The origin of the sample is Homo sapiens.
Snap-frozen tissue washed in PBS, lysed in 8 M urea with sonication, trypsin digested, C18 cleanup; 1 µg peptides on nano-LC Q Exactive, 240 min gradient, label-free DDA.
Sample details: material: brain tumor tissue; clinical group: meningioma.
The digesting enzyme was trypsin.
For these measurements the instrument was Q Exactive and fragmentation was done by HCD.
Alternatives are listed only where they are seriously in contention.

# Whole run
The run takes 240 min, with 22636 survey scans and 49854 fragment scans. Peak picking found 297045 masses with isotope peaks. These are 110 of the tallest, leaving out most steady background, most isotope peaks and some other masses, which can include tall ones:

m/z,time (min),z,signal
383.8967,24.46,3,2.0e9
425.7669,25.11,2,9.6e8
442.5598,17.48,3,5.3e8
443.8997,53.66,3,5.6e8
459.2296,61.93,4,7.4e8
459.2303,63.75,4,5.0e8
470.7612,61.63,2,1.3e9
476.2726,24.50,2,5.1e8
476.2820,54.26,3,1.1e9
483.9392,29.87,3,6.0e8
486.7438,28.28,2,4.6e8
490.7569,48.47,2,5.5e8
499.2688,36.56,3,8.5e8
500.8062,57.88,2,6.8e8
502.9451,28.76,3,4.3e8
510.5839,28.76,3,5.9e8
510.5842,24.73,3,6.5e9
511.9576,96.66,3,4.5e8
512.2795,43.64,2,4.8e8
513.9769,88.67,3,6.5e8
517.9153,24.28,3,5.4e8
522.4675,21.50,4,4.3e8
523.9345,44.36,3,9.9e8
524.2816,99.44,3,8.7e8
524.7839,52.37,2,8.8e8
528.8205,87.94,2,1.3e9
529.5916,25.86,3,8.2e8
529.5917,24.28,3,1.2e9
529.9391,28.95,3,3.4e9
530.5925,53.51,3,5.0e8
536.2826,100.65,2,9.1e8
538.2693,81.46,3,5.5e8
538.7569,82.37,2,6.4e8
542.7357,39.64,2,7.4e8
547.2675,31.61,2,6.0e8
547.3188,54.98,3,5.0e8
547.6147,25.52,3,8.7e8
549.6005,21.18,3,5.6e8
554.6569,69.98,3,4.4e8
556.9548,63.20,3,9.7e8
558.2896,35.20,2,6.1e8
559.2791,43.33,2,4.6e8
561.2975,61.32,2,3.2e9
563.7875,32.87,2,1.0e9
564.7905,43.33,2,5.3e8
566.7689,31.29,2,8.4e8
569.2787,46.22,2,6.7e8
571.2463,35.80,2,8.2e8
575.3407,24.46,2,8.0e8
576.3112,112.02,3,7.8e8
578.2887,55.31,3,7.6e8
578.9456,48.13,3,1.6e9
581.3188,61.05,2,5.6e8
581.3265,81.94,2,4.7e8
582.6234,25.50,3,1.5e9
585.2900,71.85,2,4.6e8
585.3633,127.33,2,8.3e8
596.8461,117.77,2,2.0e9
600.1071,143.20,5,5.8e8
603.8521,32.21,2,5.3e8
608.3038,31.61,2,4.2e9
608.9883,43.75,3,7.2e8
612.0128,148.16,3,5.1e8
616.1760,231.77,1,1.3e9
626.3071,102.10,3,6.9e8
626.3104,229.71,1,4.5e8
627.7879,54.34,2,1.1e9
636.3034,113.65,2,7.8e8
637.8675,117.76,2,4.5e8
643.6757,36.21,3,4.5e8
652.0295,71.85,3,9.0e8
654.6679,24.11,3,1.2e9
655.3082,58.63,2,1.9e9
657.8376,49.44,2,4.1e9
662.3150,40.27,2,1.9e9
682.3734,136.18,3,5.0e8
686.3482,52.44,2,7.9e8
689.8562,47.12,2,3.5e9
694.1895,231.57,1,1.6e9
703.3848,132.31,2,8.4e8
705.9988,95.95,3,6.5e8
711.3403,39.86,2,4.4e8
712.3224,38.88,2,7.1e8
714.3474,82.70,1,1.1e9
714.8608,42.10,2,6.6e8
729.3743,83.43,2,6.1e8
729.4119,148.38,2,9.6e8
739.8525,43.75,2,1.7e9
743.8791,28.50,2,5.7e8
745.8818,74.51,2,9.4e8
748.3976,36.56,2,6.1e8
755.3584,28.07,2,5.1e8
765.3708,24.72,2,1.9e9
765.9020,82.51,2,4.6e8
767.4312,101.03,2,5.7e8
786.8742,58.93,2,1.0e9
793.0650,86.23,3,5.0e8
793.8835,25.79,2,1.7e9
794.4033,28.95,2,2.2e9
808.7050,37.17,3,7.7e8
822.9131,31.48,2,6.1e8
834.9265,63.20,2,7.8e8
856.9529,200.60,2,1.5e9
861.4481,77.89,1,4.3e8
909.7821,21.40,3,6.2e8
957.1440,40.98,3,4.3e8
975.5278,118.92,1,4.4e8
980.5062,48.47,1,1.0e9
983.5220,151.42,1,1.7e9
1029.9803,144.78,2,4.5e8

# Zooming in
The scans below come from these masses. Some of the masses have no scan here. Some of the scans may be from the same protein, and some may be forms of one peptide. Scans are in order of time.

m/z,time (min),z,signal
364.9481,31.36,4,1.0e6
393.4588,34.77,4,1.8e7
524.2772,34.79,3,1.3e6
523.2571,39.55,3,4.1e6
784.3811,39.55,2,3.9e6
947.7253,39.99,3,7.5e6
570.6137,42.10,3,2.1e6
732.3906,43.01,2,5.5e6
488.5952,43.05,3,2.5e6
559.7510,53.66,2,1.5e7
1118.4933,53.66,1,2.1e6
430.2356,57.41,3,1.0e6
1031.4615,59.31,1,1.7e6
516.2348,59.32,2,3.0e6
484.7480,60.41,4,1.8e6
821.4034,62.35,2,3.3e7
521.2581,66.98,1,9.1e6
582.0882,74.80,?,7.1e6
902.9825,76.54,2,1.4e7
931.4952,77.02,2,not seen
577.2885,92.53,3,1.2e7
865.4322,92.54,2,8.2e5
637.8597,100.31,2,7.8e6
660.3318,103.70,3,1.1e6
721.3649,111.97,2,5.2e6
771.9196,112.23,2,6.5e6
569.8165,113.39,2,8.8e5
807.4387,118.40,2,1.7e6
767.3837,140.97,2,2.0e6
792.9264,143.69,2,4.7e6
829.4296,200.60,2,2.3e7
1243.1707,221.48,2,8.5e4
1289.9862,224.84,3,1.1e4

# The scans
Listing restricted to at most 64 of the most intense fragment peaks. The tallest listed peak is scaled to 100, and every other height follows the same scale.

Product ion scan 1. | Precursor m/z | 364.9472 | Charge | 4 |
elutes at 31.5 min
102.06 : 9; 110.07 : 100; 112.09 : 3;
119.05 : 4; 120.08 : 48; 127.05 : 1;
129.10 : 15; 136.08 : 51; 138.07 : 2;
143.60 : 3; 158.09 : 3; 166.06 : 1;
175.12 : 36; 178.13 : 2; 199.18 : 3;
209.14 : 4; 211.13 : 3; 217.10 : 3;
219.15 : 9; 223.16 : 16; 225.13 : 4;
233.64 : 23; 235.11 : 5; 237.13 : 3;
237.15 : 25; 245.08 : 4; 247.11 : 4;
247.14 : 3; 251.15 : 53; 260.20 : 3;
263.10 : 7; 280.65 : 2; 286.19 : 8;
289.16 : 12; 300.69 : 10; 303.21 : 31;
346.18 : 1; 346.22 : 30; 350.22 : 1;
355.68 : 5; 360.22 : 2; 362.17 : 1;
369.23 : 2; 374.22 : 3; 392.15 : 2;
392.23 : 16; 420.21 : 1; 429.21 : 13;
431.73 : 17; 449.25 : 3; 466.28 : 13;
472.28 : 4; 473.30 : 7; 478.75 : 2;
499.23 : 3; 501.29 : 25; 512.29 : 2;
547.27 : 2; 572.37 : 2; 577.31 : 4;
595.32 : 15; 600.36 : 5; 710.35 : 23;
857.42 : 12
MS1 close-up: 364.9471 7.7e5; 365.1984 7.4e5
Shortlist:
#1 HLLHVFDEYKR (near certain, 99%)
Annotated peaks: 102.06 = immonium E, 110.07 = immonium H, 112.09 = immonium R-NH3, 120.08 = immonium F, 136.08 = immonium Y, 143.60 = y2-NH3++, 158.09 = y1-NH3, 175.12 = y1, 209.14 = internal-HV-CO, 219.15 = internal-VF-CO, 223.16 = a2, 225.13 = y3-NH3++, 233.64 = y3++, 235.11 = internal-FD-CO, 237.13 = internal-HV, 245.08 = internal-DE, 247.14 = internal-VF, 251.15 = b2, 263.10 = internal-FD, 286.19 = y2-NH3, 289.16 = y4-H2O++, 300.69 = b5++, 303.21 = y2, 346.22 = b3-H2O, 350.22 = internal-LHV, 355.68 = y5++, 362.17 = internal-VFD, 374.22 = b6++, 392.15 = internal-FDE, 420.21 = y6-H2O++, 429.21 = y6++, 431.73 = b7++, 449.25 = y3-NH3, 466.28 = y3, 473.30 = a4, 478.75 = y7++, 499.23 = internal-HVFD, 501.29 = b4, 547.27 = y8++, 572.37 = a5, 577.31 = y4-H2O, 595.32 = y4, 600.36 = b5, 710.35 = y5, 857.42 = y6

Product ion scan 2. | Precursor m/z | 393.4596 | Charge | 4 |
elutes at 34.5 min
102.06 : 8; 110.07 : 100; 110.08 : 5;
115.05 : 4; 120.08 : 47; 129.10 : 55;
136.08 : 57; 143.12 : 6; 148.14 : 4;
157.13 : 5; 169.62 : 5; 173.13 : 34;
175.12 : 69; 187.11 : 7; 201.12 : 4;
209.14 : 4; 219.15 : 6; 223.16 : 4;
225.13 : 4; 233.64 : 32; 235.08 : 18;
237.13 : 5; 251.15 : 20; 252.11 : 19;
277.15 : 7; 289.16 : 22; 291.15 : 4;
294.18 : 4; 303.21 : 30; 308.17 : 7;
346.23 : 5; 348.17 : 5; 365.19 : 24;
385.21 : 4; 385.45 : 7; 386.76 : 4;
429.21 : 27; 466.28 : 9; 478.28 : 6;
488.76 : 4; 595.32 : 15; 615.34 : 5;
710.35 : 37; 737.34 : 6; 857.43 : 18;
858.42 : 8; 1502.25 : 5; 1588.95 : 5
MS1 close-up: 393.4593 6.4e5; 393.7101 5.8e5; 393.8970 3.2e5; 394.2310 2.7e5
Relative to scan 1, the neutral mass is about 114.05 Da heavier. Recurring here: scan 1's y1, y2, y3, y3++, y4, y5, y6 and y6++. Moved by the same mass, divided by the ion's charge: that scan's b2 to 365.19 (b3 here), b4 to 615.34 (b5 here), b7++ to 488.76 (b8++ here).
Shortlist:
#1 NHLLHVFDEYKR (near certain, 99%)
Annotated peaks: 102.06 = immonium E, 110.07 = immonium H, 120.08 = immonium F, 136.08 = immonium Y, 175.12 = y1, 209.14 = internal-HV-CO, 223.16 = internal-HL-CO, 225.13 = y3-NH3++, 233.64 = y3++, 235.08 = b2-NH3, 237.13 = internal-HV, 251.15 = internal-HL, 252.11 = b2, 289.16 = y4-H2O++, 303.21 = y2, 308.17 = b5++, 348.17 = b3-NH3, 365.19 = b3, 429.21 = y6++, 466.28 = y3, 478.28 = b4, 488.76 = b8++, 595.32 = y4, 615.34 = b5, 710.35 = y5, 857.43 = y6

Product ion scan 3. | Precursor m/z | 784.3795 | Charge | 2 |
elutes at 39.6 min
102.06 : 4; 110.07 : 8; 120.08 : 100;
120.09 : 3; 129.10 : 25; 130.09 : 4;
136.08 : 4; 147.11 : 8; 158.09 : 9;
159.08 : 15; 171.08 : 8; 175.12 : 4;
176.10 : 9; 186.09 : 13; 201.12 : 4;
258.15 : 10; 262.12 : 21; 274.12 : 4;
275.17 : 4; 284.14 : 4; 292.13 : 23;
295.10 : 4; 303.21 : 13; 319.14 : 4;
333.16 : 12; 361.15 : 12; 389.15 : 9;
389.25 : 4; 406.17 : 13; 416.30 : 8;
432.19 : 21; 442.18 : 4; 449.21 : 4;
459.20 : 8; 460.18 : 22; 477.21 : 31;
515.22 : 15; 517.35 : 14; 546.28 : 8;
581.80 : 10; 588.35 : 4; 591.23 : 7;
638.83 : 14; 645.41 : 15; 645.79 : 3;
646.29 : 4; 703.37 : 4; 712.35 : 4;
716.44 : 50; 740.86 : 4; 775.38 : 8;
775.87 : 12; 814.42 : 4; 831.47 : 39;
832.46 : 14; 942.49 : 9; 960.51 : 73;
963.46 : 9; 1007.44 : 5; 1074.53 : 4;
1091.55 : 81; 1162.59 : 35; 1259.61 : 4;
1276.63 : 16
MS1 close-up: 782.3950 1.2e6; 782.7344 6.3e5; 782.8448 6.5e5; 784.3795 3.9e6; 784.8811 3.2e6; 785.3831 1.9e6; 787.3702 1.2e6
Shortlist:
#1 SGFNAMEDAQTLRK (near certain, 99%)
Annotated peaks: 102.06 = immonium E, 120.08 = immonium F, 129.10 = y1-H2O, 130.09 = y1-NH3, 147.11 = y1, 158.09 = internal-NA-CO, 186.09 = internal-NA, 262.12 = internal-FN, 274.12 = b3-H2O, 292.13 = b3, 303.21 = y2, 319.14 = internal-GFN, 333.16 = internal-FNA, 389.15 = b4-NH3, 406.17 = b4, 416.30 = y3, 449.21 = a5, 459.20 = b5-H2O, 460.18 = b5-NH3, 477.21 = b5, 517.35 = y4, 546.28 = y9++, 581.80 = y10++, 591.23 = b6-NH3, 638.83 = y11++, 645.41 = y5, 712.35 = y12++, 716.44 = y6, 740.86 = y13++, 775.38 = precursor-H2O++, 775.87 = precursor-NH3++, 831.47 = y7, 942.49 = y8-H2O, 960.51 = y8, 1074.53 = y9-NH3, 1091.55 = y9, 1162.59 = y10, 1259.61 = y11-NH3, 1276.63 = y11

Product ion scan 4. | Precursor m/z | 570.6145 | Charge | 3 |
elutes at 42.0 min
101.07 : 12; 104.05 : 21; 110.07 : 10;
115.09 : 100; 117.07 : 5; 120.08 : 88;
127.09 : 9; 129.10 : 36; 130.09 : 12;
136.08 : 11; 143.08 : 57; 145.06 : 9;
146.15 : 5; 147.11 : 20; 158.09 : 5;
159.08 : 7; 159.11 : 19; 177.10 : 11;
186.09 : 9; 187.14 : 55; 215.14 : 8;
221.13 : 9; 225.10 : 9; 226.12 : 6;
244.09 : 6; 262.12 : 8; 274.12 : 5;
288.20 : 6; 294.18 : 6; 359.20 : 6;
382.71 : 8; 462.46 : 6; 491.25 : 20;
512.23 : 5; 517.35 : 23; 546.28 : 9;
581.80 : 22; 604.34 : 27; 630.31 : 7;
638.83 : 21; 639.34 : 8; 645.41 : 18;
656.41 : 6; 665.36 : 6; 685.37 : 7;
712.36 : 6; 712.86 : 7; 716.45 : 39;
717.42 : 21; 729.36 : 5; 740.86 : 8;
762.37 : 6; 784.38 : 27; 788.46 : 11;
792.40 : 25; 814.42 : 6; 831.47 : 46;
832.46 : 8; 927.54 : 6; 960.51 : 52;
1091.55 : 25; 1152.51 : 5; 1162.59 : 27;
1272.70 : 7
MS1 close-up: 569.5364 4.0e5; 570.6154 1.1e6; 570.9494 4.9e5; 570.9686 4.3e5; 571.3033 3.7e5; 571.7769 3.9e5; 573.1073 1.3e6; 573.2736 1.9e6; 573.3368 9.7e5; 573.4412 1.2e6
Relative to scan 3, the neutral mass is about 142.08 Da heavier. Shared peaks include scan 3's y8, y9, y9++, y10, y10++, y11++, y12++ and y13++.
Shortlist:
#1 AASGFNAMEDAQTLRK (near certain, 99%)
Annotated peaks: 101.07 = immonium Q, 104.05 = immonium M, 115.09 = a2, 117.07 = internal-SG-CO, 120.08 = immonium F, 129.10 = y1-H2O, 130.09 = y1-NH3, 143.08 = b2, 145.06 = internal-SG, 147.11 = y1, 158.09 = internal-NA-CO, 159.08 = internal-AS, 186.09 = internal-NA, 187.14 = internal-TL-CO, 215.14 = internal-TL, 262.12 = internal-FN, 517.35 = y4, 546.28 = y9++, 581.80 = y10++, 630.31 = y11-NH3++, 638.83 = y11++, 645.41 = y5, 712.36 = y12++, 712.86 = y12++ iso1, 716.45 = y6, 740.86 = y13++, 784.38 = y14++, 831.47 = y7, 960.51 = y8, 1091.55 = y9, 1162.59 = y10

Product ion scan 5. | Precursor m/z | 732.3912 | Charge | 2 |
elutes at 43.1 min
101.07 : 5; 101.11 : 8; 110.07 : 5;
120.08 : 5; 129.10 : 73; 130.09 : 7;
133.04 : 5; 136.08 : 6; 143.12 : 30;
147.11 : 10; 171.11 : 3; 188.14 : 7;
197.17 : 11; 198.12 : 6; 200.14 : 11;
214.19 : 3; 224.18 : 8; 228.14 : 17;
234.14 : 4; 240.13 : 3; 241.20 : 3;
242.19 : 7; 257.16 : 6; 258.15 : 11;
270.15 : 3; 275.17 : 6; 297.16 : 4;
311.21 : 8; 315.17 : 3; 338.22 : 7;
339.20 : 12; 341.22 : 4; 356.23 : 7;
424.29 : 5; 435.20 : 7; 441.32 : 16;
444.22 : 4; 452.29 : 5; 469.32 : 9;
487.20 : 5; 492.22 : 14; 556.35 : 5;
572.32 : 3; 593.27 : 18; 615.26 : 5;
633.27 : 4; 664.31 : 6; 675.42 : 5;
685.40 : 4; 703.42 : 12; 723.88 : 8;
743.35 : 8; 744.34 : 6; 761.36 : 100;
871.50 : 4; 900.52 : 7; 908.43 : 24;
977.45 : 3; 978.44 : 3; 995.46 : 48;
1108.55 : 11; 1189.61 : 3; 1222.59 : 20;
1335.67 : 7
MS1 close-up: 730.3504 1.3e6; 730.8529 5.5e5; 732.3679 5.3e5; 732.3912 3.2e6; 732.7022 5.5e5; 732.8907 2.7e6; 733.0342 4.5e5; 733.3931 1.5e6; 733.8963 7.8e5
Shortlist:
#1 KLNISFPATGC(cam)QK (near certain, 99%)
Annotated peaks: 101.07 = immonium Q, 101.11 = a1, 120.08 = immonium F, 129.10 = y1-H2O, 130.09 = y1-NH3, 133.04 = immonium C(cam), 147.11 = y1, 200.14 = internal-LN-CO, 214.19 = a2, 224.18 = b2-H2O, 228.14 = internal-LN, 242.19 = b2, 257.16 = y2-H2O, 258.15 = y2-NH3, 270.15 = internal-PAT, 275.17 = y2, 297.16 = internal-NIS-H2O, 315.17 = internal-NIS, 338.22 = b3-H2O, 339.20 = b3-NH3, 341.22 = internal-LNI, 356.23 = b3, 435.20 = y3, 441.32 = a4, 452.29 = b4-NH3, 469.32 = b4, 487.20 = internal-PATGC(cam), 492.22 = y4, 556.35 = b5, 593.27 = y5, 615.26 = internal-PATGC(cam)Q, 664.31 = y6, 675.42 = a6, 685.40 = b6-H2O, 703.42 = b6, 723.88 = precursor-NH3++, 743.35 = y7-H2O, 744.34 = y7-NH3, 761.36 = y7, 871.50 = b8, 908.43 = y8, 977.45 = y9-H2O, 978.44 = y9-NH3, 995.46 = y9, 1108.55 = y10, 1189.61 = b11, 1222.59 = y11, 1335.67 = y12

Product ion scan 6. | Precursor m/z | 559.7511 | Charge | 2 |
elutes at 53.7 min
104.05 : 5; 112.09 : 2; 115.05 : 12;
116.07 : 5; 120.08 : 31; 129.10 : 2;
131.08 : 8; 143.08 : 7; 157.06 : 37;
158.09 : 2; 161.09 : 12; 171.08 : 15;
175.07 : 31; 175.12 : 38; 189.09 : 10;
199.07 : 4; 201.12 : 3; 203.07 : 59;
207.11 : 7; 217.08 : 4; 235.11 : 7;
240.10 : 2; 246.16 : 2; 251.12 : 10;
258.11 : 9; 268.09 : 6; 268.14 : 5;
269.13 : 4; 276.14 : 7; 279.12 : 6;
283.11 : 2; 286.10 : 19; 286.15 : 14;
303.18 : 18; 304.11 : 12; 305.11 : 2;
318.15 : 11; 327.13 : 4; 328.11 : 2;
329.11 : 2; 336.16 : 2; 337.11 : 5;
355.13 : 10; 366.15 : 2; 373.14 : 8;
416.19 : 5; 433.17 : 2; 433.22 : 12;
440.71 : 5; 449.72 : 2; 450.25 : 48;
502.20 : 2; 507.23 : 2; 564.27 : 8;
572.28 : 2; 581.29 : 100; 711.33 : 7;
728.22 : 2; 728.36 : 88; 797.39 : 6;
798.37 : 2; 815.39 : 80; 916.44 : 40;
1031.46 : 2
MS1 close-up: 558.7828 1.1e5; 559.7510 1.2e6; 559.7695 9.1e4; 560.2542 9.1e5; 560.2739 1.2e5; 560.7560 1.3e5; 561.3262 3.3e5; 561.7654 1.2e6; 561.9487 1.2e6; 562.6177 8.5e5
Shortlist:
#1 SDTSFMFQR (near certain, 99%)
Annotated peaks: 104.05 = immonium M, 112.09 = immonium R-NH3, 120.08 = immonium F, 158.09 = y1-NH3, 161.09 = internal-TS-CO, 171.08 = internal-TS-H2O, 175.07 = a2, 175.12 = y1, 189.09 = internal-TS, 199.07 = internal-DT-H2O, 203.07 = b2, 207.11 = internal-SF-CO, 217.08 = internal-DT, 235.11 = internal-SF, 251.12 = internal-FM-CO, 276.14 = internal-FQ, 279.12 = internal-FM, 286.10 = b3-H2O, 286.15 = y2-NH3, 303.18 = y2, 304.11 = b3, 318.15 = internal-TSF-H2O, 336.16 = internal-TSF, 366.15 = internal-SFM, 373.14 = b4-H2O, 433.22 = y3-NH3, 449.72 = y7-H2O++, 450.25 = y3, 507.23 = y8-H2O++, 564.27 = y4-NH3, 581.29 = y4, 711.33 = y5-NH3, 728.36 = y5, 797.39 = y6-H2O, 798.37 = y6-NH3, 815.39 = y6, 916.44 = y7, 1031.46 = y8

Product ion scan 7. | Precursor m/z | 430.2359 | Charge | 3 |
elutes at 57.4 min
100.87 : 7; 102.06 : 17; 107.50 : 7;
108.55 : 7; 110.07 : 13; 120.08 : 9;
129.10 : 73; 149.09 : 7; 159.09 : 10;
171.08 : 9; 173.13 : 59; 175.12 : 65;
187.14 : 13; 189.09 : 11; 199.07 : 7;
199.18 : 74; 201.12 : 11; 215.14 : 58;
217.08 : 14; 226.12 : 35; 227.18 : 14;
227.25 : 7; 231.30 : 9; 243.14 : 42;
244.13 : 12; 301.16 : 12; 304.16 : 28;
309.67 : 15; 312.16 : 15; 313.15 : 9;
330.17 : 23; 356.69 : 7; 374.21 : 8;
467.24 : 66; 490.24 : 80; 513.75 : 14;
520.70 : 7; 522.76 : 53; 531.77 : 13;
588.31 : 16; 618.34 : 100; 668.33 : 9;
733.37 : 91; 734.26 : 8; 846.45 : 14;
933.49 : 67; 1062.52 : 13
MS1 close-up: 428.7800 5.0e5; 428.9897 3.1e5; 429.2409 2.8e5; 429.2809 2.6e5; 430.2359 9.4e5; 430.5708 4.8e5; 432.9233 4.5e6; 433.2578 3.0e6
Shortlist:
#1 ILESLDKWER (near certain, 99%)
Annotated peaks: 102.06 = immonium E, 159.09 = immonium W, 173.13 = internal-SL-CO, 175.12 = y1, 189.09 = internal-ES-CO, 199.07 = internal-ES-H2O, 199.18 = a2, 201.12 = internal-SL, 215.14 = internal-LE-CO, 217.08 = internal-ES, 227.18 = b2, 243.14 = internal-LE, 244.13 = internal-DK, 301.16 = y4-NH3++, 304.16 = y2, 309.67 = y4++, 312.16 = internal-LES-H2O, 330.17 = internal-LES, 467.24 = y7++, 490.24 = y3, 522.76 = y8-H2O++, 531.77 = y8++, 588.31 = y9++, 618.34 = y4, 733.37 = y5, 846.45 = y6, 933.49 = y7, 1062.52 = y8

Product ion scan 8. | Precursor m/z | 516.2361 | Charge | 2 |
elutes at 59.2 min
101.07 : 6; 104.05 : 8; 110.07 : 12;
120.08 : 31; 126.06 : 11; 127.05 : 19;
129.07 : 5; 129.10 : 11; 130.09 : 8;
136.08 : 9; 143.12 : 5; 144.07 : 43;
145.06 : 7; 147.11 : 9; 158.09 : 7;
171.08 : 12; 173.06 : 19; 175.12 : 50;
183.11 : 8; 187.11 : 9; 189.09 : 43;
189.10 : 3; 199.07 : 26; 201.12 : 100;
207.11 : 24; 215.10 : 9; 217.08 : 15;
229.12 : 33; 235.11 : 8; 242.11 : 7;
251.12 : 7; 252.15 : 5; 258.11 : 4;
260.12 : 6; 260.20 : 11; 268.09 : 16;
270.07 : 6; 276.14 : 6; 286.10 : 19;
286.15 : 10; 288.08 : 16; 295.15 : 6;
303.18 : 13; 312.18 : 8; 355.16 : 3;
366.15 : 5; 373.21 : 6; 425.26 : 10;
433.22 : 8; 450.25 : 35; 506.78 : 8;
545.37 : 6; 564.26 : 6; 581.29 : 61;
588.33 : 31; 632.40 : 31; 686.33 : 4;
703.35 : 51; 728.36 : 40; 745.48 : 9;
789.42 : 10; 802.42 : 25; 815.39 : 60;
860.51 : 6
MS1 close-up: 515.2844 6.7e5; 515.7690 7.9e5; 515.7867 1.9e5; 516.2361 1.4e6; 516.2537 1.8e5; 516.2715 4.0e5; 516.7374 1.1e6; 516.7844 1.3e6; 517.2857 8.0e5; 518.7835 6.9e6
Relative to scan 6, the neutral mass is about 87.03 Da lighter. Recurring here: that scan's y1, y2, y3, y4, y5 and y6. Moved by the same mass: that scan's b3 to 217.08 (b2 here).
Shortlist:
#1 DTSFMFQR (near certain, 99%)
Annotated peaks: 101.07 = immonium Q, 104.05 = immonium M, 120.08 = immonium F, 158.09 = y1-NH3, 175.12 = y1, 189.09 = a2, 199.07 = b2-H2O, 217.08 = b2, 286.10 = b3-H2O, 286.15 = y2-NH3, 303.18 = y2, 366.15 = internal-SFM, 433.22 = y3-NH3, 450.25 = y3, 564.26 = y4-NH3, 581.29 = y4, 728.36 = y5, 815.39 = y6

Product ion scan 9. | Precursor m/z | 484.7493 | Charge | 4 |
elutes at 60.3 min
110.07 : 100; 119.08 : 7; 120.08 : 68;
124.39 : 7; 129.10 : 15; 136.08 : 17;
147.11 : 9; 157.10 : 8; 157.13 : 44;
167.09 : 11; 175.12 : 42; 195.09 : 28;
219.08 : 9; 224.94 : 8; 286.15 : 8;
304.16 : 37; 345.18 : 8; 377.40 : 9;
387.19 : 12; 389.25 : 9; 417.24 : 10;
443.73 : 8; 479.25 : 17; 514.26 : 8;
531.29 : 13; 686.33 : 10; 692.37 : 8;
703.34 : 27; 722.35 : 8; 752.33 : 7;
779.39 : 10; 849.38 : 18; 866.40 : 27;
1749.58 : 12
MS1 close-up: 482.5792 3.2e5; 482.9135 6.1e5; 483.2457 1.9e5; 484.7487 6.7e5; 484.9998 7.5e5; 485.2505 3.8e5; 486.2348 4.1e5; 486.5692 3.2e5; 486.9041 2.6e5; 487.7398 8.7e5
Shortlist:
#1 ALGHGVDLGHIYGDNLER (very likely, 90%)
Annotated peaks: 110.07 = immonium H, 129.10 = internal-GV-CO, 136.08 = immonium Y, 157.10 = internal-GV, 157.13 = a2, 167.09 = internal-GH-CO, 175.12 = y1, 195.09 = internal-GH, 286.15 = y2-H2O, 304.16 = y2, 417.24 = y3, 479.25 = b10++, 514.26 = y4-NH3, 531.29 = y4, 703.34 = y6, 779.39 = y14++, 849.38 = y7-NH3, 866.40 = y7

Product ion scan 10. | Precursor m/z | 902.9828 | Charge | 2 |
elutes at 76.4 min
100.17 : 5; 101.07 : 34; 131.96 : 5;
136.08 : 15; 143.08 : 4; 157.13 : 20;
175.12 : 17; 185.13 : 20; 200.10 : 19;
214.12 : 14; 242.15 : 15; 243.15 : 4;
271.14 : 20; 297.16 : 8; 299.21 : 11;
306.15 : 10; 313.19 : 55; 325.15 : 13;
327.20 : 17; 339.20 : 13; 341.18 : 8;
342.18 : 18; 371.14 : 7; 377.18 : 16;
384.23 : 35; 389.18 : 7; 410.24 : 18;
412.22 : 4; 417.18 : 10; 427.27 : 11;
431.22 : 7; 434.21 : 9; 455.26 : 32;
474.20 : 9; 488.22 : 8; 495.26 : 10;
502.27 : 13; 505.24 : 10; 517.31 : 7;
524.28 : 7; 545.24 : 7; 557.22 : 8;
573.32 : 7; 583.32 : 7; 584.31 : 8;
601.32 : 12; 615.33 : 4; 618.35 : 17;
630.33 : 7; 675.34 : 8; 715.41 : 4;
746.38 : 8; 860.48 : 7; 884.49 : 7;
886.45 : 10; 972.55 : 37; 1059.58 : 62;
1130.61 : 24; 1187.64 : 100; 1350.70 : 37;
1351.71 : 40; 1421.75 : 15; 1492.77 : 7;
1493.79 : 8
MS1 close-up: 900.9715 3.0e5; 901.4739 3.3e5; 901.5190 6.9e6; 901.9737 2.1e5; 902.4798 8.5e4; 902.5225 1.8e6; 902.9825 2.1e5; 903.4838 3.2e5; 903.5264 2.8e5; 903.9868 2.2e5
Shortlist:
#1 ALQAAYGASAPSVTSAALR (near certain, 99%)
Annotated peaks: 101.07 = immonium Q, 136.08 = immonium Y, 143.08 = internal-AA, 157.13 = a2, 175.12 = y1, 185.13 = b2, 200.10 = internal-QA, 242.15 = internal-LQ, 271.14 = internal-QAA, 306.15 = internal-AAY, 313.19 = b3, 384.23 = b4, 427.27 = a5, 434.21 = internal-QAAY, 455.26 = b5, 517.31 = y5, 618.35 = y6, 675.34 = b7, 746.38 = b8, 884.49 = y9-NH3, 886.45 = b10-H2O, 972.55 = y10, 1059.58 = y11, 1130.61 = y12, 1187.64 = y13, 1350.70 = y14, 1351.71 = y14 iso1, 1421.75 = y15, 1492.77 = y16

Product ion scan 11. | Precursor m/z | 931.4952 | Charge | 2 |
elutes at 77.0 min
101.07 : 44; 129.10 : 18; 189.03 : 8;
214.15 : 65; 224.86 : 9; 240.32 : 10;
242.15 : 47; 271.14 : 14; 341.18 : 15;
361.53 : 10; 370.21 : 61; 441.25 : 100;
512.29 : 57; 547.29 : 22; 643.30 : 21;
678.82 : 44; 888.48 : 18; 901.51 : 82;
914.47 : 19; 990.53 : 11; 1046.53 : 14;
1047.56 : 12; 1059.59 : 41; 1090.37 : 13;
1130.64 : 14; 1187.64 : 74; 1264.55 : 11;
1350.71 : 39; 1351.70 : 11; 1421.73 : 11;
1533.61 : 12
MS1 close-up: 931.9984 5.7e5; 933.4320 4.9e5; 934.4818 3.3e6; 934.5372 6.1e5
Shortlist:
#1 (cam)-ALQAAYGASAPSVTSAALR (toss-up, 40%)
#2 something unlisted (toss-up, 60%)
Annotated peaks: 101.07 = a1, 214.15 = a2, 242.15 = b2, 271.14 = internal-QAA, 370.21 = b3, 441.25 = b4, 512.29 = b5, 901.51 = y9, 1059.59 = y11, 1187.64 = y13, 1350.71 = y14, 1421.73 = y15

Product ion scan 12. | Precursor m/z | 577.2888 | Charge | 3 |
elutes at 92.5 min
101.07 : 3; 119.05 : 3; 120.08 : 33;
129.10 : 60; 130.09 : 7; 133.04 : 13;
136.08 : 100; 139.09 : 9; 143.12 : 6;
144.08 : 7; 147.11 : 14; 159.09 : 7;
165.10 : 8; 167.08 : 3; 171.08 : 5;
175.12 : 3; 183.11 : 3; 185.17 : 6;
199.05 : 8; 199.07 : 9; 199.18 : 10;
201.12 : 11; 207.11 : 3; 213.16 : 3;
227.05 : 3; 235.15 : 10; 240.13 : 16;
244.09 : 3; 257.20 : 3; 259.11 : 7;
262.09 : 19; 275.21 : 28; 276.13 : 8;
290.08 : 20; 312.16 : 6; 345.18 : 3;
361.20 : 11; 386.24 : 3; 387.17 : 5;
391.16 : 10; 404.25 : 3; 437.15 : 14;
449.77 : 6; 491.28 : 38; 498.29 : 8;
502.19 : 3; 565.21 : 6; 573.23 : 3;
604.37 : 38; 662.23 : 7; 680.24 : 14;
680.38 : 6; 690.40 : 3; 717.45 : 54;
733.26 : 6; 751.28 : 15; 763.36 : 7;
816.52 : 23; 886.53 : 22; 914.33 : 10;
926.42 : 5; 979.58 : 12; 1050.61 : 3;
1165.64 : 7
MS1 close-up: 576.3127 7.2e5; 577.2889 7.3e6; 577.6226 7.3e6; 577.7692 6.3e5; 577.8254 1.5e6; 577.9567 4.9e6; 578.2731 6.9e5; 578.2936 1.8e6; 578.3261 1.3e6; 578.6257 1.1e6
Shortlist:
#1 C(cam)EFQDAYVLLSEKK (near certain, 99%)
Annotated peaks: 101.07 = immonium Q, 120.08 = immonium F, 129.10 = y1-H2O, 130.09 = y1-NH3, 133.04 = a1, 136.08 = immonium Y, 147.11 = y1, 183.11 = internal-LS-H2O, 185.17 = internal-VL-CO, 201.12 = internal-LS, 213.16 = internal-VL, 244.09 = internal-QD, 257.20 = y2-H2O, 262.09 = a2, 275.21 = y2, 276.13 = internal-FQ, 290.08 = b2, 345.18 = internal-SEK, 386.24 = y3-H2O, 391.16 = internal-FQD, 404.25 = y3, 437.15 = b3, 491.28 = y4, 565.21 = b4, 604.37 = y5, 662.23 = b5-H2O, 680.24 = b5, 717.45 = y6, 733.26 = b6-H2O, 751.28 = b6, 816.52 = y7, 914.33 = b7, 979.58 = y8, 1050.61 = y9, 1165.64 = y10

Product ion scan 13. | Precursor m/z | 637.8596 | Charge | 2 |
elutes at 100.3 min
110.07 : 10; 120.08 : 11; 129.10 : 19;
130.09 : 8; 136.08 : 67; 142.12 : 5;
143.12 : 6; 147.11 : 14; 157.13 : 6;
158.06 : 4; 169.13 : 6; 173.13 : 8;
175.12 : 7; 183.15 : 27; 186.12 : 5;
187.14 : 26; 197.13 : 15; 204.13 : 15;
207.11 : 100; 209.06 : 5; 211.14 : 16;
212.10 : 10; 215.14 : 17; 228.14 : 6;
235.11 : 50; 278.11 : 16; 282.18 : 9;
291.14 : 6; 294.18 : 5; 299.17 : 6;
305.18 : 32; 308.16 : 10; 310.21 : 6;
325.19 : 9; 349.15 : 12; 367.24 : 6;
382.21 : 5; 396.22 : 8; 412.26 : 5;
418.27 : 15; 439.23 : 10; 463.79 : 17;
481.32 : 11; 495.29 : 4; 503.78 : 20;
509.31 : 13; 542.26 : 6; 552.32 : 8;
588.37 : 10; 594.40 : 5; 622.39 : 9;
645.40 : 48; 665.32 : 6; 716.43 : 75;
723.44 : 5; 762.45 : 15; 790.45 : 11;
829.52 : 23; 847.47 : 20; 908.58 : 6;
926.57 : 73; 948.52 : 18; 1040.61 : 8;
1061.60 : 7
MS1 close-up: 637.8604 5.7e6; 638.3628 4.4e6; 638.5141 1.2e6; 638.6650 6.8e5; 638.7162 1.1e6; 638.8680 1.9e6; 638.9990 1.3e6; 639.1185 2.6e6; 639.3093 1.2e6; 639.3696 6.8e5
Shortlist:
#1 AYNPLAGGLLTGK (near certain, 99%)
Annotated peaks: 129.10 = y1-H2O, 130.09 = y1-NH3, 136.08 = immonium Y, 147.11 = y1, 183.15 = internal-PL-CO, 186.12 = y2-H2O, 187.14 = internal-LT-CO, 197.13 = internal-LT-H2O, 204.13 = y2, 207.11 = a2, 211.14 = internal-PL, 212.10 = internal-NP, 215.14 = internal-LT, 228.14 = internal-GGL, 235.11 = b2, 278.11 = internal-YN, 282.18 = internal-PLA, 299.17 = internal-LAGG, 305.18 = y3, 325.19 = internal-NPL, 349.15 = b3, 396.22 = internal-NPLA, 418.27 = y4, 463.79 = y10++, 509.31 = internal-PLAGGL, 542.26 = b5-NH3, 588.37 = y6, 645.40 = y7, 716.43 = y8, 829.52 = y9, 926.57 = y10, 1040.61 = y11

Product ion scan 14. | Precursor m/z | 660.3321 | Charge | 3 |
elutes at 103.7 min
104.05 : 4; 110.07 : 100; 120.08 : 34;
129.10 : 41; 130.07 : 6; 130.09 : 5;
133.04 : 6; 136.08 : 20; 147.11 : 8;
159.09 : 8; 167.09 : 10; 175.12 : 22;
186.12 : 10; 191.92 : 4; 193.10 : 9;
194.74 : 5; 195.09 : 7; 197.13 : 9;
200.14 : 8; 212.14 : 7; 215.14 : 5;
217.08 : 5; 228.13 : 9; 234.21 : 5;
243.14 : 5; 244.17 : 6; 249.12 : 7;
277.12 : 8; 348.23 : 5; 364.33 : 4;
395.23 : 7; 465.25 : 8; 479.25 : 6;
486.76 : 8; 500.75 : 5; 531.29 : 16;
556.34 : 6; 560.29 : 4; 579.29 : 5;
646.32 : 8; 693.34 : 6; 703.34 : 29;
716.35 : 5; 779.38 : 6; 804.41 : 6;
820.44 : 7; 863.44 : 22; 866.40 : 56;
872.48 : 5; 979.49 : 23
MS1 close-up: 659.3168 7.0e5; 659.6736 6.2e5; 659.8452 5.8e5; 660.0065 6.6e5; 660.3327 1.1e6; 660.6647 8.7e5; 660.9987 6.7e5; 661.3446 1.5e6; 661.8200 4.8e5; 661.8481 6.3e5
Against scan 9, the neutral mass is about 43.01 Da heavier. Shared peaks include that scan's y1, y4, y6, y7 and y14++. Moved by the same mass, divided by the ion's charge: scan 9's b10++ to 500.75.
Shortlist:
#1 (carb)-ALGHGVDLGHIYGDNLER (very likely, 85%)
#2 something unlisted (long shot, 15%)
Annotated peaks: 110.07 = immonium H, 136.08 = immonium Y, 167.09 = internal-GH-CO, 175.12 = y1, 195.09 = internal-GH, 200.14 = a2, 215.14 = internal-LE-CO, 228.13 = b2, 243.14 = internal-LE, 500.75 = b10++, 531.29 = y4, 560.29 = b6-H2O, 646.32 = y5, 703.34 = y6, 779.38 = y14++, 863.44 = b9, 866.40 = y7, 979.49 = y8

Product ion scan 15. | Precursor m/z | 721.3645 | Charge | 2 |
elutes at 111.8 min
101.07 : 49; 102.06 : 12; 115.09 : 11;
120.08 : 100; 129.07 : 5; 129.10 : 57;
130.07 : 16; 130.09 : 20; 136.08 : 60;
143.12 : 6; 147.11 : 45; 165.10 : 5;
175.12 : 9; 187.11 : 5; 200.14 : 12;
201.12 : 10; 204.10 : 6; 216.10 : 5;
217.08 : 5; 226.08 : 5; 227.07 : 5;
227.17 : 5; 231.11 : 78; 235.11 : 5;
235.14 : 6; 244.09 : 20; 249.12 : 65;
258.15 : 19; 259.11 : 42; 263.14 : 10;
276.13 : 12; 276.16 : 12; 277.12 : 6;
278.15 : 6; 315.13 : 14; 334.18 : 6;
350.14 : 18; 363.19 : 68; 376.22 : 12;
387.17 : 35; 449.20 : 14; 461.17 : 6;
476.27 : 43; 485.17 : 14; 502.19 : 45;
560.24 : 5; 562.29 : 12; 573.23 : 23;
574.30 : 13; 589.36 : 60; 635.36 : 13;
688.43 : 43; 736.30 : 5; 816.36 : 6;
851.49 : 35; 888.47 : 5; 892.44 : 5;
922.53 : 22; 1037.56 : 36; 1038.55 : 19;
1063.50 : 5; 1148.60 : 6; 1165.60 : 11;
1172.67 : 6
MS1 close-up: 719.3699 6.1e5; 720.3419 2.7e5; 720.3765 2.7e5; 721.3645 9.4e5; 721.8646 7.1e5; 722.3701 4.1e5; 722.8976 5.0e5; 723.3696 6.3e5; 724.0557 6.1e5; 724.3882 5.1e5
Shortlist:
#1 EFQDAYVLLSEK (near certain, 99%)
Annotated peaks: 101.07 = immonium Q, 102.06 = a1, 120.08 = immonium F, 129.10 = y1-H2O, 130.09 = y1-NH3, 136.08 = immonium Y, 147.11 = y1, 201.12 = internal-LS, 216.10 = internal-QD-CO, 217.08 = internal-SE, 227.17 = internal-LL, 235.11 = internal-AY, 235.14 = internal-YV-CO, 244.09 = internal-QD, 249.12 = a2, 258.15 = y2-H2O, 259.11 = b2-H2O, 263.14 = internal-YV, 276.13 = internal-FQ, 276.16 = y2, 277.12 = b2, 315.13 = internal-QDA, 334.18 = internal-AYV, 350.14 = internal-DAY, 363.19 = y3, 376.22 = internal-YVL, 387.17 = b3-H2O, 449.20 = internal-DAYV, 476.27 = y4, 502.19 = b4-H2O, 573.23 = b5-H2O, 574.30 = y10-H2O++, 589.36 = y5, 688.43 = y6, 736.30 = b6-H2O, 851.49 = y7, 922.53 = y8, 1037.56 = y9, 1148.60 = y10-NH3, 1165.60 = y10

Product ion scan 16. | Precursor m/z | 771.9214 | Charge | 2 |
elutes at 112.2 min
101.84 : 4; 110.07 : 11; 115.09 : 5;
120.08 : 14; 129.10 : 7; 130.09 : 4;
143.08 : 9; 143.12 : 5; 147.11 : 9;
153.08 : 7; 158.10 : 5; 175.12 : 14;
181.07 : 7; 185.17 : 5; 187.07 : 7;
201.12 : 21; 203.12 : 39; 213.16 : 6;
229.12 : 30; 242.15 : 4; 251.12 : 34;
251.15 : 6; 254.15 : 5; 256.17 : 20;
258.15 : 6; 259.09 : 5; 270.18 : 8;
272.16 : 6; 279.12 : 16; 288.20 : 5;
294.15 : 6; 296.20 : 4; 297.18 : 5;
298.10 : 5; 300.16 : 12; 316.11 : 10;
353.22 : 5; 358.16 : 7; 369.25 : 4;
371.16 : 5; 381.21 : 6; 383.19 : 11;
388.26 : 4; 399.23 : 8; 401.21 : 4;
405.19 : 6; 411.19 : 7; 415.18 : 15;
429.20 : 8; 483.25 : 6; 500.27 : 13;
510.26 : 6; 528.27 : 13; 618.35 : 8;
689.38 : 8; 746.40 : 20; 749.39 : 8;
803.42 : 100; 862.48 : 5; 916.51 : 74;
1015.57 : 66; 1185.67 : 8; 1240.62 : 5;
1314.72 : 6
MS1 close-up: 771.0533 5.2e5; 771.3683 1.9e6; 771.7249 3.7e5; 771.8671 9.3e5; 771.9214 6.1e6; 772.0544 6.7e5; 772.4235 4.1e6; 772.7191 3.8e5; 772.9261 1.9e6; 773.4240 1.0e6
Shortlist:
#1 VEEGIVLGGGC(cam)ALLR (near certain, 99%)
Annotated peaks: 175.12 = y1, 185.17 = internal-IV-CO, 187.07 = internal-EG, 201.12 = a2, 213.16 = internal-IV, 229.12 = b2, 259.09 = internal-EE, 270.18 = internal-GIV, 288.20 = y2, 298.10 = internal-EEG-H2O, 300.16 = internal-EGI, 316.11 = internal-EEG, 358.16 = b3, 399.23 = internal-EGIV, 415.18 = b4, 429.20 = internal-EEGI, 500.27 = a5, 510.26 = b5-H2O, 528.27 = b5, 689.38 = y6, 746.40 = y7, 803.42 = y8, 916.51 = y9, 1015.57 = y10, 1185.67 = y12, 1314.72 = y13

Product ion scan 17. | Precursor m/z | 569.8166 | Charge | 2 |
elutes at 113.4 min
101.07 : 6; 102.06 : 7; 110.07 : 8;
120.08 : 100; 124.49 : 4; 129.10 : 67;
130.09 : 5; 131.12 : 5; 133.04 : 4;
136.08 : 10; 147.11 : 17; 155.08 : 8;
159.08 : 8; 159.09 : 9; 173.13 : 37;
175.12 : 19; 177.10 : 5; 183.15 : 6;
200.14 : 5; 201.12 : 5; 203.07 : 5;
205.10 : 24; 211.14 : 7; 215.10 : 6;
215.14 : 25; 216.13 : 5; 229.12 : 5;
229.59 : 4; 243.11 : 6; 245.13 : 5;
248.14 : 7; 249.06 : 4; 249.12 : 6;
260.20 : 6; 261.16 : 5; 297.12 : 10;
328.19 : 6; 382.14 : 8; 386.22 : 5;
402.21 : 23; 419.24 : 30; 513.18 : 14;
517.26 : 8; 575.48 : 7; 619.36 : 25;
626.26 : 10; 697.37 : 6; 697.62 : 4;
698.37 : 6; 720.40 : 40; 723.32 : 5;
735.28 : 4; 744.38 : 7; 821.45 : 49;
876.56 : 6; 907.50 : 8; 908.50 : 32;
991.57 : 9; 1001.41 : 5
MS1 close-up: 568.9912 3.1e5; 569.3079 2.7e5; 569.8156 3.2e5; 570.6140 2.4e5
Shortlist:
#1 FGLTTSIPFR (near certain, 99%)
Annotated peaks: 120.08 = immonium F, 173.13 = internal-SI-CO, 175.12 = y1, 177.10 = a2, 183.15 = internal-IP-CO, 201.12 = internal-SI, 205.10 = b2, 211.14 = internal-IP, 215.14 = internal-LT, 245.13 = internal-PF, 402.21 = y3-NH3, 419.24 = y3, 619.36 = y5, 720.40 = b7, 821.45 = y7, 991.57 = y9

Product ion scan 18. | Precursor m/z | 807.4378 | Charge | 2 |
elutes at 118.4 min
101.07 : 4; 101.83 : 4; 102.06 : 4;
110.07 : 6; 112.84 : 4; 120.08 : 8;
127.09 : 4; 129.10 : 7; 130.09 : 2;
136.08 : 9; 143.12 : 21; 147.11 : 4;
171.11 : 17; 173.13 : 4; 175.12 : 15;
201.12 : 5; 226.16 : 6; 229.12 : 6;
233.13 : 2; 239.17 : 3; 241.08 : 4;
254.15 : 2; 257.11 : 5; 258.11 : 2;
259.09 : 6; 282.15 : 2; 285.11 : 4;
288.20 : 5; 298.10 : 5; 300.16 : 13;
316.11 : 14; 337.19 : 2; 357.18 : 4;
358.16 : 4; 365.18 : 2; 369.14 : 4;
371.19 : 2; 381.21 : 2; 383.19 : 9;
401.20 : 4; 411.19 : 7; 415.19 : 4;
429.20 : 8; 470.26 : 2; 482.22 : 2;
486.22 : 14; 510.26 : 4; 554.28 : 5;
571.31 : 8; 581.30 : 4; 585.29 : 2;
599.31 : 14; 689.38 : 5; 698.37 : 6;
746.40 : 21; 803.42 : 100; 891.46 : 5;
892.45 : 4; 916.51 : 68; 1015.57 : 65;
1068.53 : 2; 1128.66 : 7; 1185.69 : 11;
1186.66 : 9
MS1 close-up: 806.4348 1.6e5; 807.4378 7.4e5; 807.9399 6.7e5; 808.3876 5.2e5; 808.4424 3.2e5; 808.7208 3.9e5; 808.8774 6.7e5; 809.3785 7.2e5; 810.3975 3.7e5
Against scan 16, this peptide measures about 71.03 Da heavier. The peaks in common include that scan's y1, y2, y6, y7, y8, y9, y10 and y12. Moved by the same mass: scan 16's b2 to 300.16 (b3 here), b3 to 429.20 (b4 here), b4 to 486.22 (b5 here), b5 to 599.31 (b6 here).
Shortlist:
#1 AVEEGIVLGGGC(cam)ALLR (near certain, 99%)
Annotated peaks: 102.06 = immonium E, 143.12 = a2, 171.11 = b2, 175.12 = y1, 201.12 = internal-VE-CO, 229.12 = internal-VE, 241.08 = internal-EE-H2O, 259.09 = internal-EE, 282.15 = b3-H2O, 288.20 = y2, 298.10 = internal-EEG-H2O, 300.16 = b3, 316.11 = internal-EEG, 358.16 = internal-VEE, 401.20 = a4, 411.19 = b4-H2O, 415.19 = internal-VEEG, 429.20 = b4, 486.22 = b5, 571.31 = a6, 581.30 = b6-H2O, 599.31 = b6, 689.38 = y6, 698.37 = b7, 746.40 = y7, 803.42 = y8, 916.51 = y9, 1015.57 = y10, 1128.66 = y11, 1185.69 = y12

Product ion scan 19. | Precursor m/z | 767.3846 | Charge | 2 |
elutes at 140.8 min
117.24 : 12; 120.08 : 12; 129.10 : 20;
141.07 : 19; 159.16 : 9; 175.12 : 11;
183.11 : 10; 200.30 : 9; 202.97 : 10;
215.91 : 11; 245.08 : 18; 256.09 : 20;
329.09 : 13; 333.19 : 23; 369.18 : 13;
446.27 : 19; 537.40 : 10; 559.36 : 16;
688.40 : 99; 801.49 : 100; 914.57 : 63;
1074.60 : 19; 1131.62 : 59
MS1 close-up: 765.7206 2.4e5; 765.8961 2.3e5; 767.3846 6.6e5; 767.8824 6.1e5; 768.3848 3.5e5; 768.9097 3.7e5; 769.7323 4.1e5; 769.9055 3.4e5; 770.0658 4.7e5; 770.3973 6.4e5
Shortlist:
#1 GTDEGC(cam)LIEILASR (near certain, 99%)
Annotated peaks: 141.07 = b2-H2O, 175.12 = y1, 245.08 = internal-DE, 256.09 = b3-H2O, 333.19 = y3, 446.27 = y4, 559.36 = y5, 688.40 = y6, 801.49 = y7, 914.57 = y8, 1074.60 = y9, 1131.62 = y10

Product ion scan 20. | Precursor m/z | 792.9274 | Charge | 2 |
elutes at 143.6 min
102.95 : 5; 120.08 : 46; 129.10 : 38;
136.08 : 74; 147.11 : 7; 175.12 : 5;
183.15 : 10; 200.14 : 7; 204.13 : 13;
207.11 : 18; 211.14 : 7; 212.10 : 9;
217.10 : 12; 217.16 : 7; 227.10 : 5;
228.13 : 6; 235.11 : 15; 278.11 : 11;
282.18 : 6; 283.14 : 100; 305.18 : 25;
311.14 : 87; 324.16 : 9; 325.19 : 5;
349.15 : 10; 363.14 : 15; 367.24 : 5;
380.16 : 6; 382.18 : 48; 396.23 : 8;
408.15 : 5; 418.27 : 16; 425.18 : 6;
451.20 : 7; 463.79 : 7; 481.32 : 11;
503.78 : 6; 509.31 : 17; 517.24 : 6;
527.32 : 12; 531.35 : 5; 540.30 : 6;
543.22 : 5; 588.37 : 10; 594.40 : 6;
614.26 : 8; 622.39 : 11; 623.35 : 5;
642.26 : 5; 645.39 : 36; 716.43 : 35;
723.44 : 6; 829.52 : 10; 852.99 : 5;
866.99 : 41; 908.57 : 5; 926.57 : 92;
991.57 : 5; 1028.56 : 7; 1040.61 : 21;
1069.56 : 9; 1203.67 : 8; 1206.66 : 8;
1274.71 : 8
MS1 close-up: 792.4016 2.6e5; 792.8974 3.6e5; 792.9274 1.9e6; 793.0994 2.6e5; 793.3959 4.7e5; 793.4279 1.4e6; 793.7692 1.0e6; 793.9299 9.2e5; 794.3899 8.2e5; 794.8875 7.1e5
Compared with scan 13, this peptide measures about 310.14 Da heavier. Shared peaks include scan 13's y4, y6, y7, y8, y9, y10, y10++ and y11.
Shortlist:
#1 FYAYNPLAGGLLTGK (near certain, 99%)
Annotated peaks: 120.08 = immonium F, 129.10 = y1-H2O, 136.08 = immonium Y, 147.11 = y1, 183.15 = internal-PL-CO, 204.13 = y2, 207.11 = internal-YA-CO, 211.14 = internal-PL, 212.10 = internal-NP, 228.13 = internal-GGL, 235.11 = internal-YA, 278.11 = internal-YN, 282.18 = internal-PLA, 283.14 = a2, 305.18 = y3, 311.14 = b2, 325.19 = internal-NPL, 349.15 = internal-AYN, 382.18 = b3, 396.23 = internal-NPLA, 418.27 = y4, 463.79 = y10++, 509.31 = internal-PLAGGL, 531.35 = y5, 588.37 = y6, 642.26 = b5-NH3, 645.39 = y7, 716.43 = y8, 829.52 = y9, 908.57 = y10-H2O, 926.57 = y10, 1040.61 = y11, 1203.67 = y12, 1274.71 = y13

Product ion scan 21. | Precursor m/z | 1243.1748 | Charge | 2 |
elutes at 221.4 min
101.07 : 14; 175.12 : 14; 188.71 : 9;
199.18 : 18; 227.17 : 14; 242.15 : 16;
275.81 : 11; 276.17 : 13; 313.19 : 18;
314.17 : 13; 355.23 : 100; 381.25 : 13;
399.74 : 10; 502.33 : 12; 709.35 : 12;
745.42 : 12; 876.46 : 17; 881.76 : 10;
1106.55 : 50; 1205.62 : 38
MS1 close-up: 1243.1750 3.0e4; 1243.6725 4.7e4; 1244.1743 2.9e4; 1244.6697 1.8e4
Shortlist:
#1 LIQLAEGNLNTLVTEMNELLTR (very likely, 90%)
Annotated peaks: 101.07 = immonium Q, 175.12 = y1, 199.18 = a2, 227.17 = b2, 242.15 = internal-IQ, 276.17 = y2, 313.19 = internal-QLA, 314.17 = internal-LAE, 355.23 = b3, 502.33 = y4, 745.42 = y6, 876.46 = y7, 1106.55 = y9, 1205.62 = y10

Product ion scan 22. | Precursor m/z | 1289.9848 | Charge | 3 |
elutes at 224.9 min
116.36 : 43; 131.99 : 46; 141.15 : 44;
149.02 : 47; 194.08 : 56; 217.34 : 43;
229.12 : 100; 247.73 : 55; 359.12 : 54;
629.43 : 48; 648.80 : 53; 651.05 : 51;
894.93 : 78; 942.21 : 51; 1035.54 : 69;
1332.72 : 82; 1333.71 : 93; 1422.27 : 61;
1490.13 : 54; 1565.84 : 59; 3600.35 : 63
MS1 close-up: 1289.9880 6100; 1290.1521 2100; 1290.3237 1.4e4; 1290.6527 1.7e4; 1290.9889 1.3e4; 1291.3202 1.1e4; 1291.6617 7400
Shortlist:
#1 DLIDDLKSELSGNFEQVIVGMMTPTVLYDVQELR (toss-up, 60%)
#2 something unlisted (toss-up, 40%)
Annotated peaks: 229.12 = b2, 1035.54 = y8, 1332.72 = y11

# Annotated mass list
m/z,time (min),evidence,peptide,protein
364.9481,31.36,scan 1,HLLHVFDEYKR,ANXA4
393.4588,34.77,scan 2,NHLLHVFDEYKR,ANXA4
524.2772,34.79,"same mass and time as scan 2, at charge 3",NHLLHVFDEYKR,ANXA4
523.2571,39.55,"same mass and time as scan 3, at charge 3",SGFNAMEDAQTLRK,ANXA4
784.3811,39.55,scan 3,SGFNAMEDAQTLRK,ANXA4
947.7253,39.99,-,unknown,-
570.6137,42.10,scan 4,AASGFNAMEDAQTLRK,ANXA4
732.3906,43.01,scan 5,KLNISFPATGC(cam)QK,RPS6
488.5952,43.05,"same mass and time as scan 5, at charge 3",KLNISFPATGC(cam)QK,RPS6
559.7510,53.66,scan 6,SDTSFMFQR,ANXA4
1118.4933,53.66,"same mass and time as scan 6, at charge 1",SDTSFMFQR,ANXA4
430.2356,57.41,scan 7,ILESLDKWER,PRKAR1A
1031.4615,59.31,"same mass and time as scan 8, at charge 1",DTSFMFQR,ANXA4
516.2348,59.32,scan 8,DTSFMFQR,ANXA4
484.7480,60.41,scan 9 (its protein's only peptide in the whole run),ALGHGVDLGHIYGDNLER,PTGS1 (rests on one peptide)
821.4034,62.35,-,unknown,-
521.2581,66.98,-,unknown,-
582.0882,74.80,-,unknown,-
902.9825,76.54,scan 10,ALQAAYGASAPSVTSAALR,AKR7A2
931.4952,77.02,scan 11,(cam)-ALQAAYGASAPSVTSAALR (only a guess),"AKR7A2, if the peptide is right"
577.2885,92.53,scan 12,C(cam)EFQDAYVLLSEKK,HSPD1
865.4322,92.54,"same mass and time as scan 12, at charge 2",C(cam)EFQDAYVLLSEKK,HSPD1
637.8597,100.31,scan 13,AYNPLAGGLLTGK,AKR7A2 (or a close relative)
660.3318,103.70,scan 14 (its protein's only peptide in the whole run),(carb)-ALGHGVDLGHIYGDNLER,PTGS1 (rests on one peptide)
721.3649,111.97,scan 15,EFQDAYVLLSEK,HSPD1
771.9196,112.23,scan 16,VEEGIVLGGGC(cam)ALLR,HSPD1
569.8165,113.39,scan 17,FGLTTSIPFR,LAMA2
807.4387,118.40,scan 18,AVEEGIVLGGGC(cam)ALLR,HSPD1
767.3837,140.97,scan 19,GTDEGC(cam)LIEILASR,ANXA4
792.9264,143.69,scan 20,FYAYNPLAGGLLTGK,AKR7A2 (or a close relative)
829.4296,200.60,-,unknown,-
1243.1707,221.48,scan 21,LIQLAEGNLNTLVTEMNELLTR,LAMA2
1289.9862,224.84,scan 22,DLIDDLKSELSGNFEQVIVGMMTPTVLYDVQELR (uncertain),"ANXA4, if the peptide is right"

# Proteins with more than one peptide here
- Scans 1, 2, 3, 4, 6, 8 and 19: 7 peptides of Annexin A4 (ANXA4, P09525). These scans cover residues 10-25, 103-116, 142-150 and 203-214 of its 319 residues. Scan 22 may belong here too.
- Scans 10, 13 and 20: 3 peptides of Aflatoxin B1 aldehyde reductase member 2 (AKR7A2, O43488). These scans cover residues 222-236 and 279-297 of its 359 residues. 2 of the peptides could also come from a close relative. Scan 11 may belong here too.
- Scans 12, 15, 16 and 18: 4 peptides of 60 kDa heat shock protein, mitochondrial (HSPD1, P10809). These scans cover residues 237-250 and 431-446 of its 573 residues.
- Scans 17 and 21: 2 peptides of Laminin subunit alpha-2 (LAMA2, P24043). These scans cover residues 1632-1653 and 3076-3085 of its 3122 residues.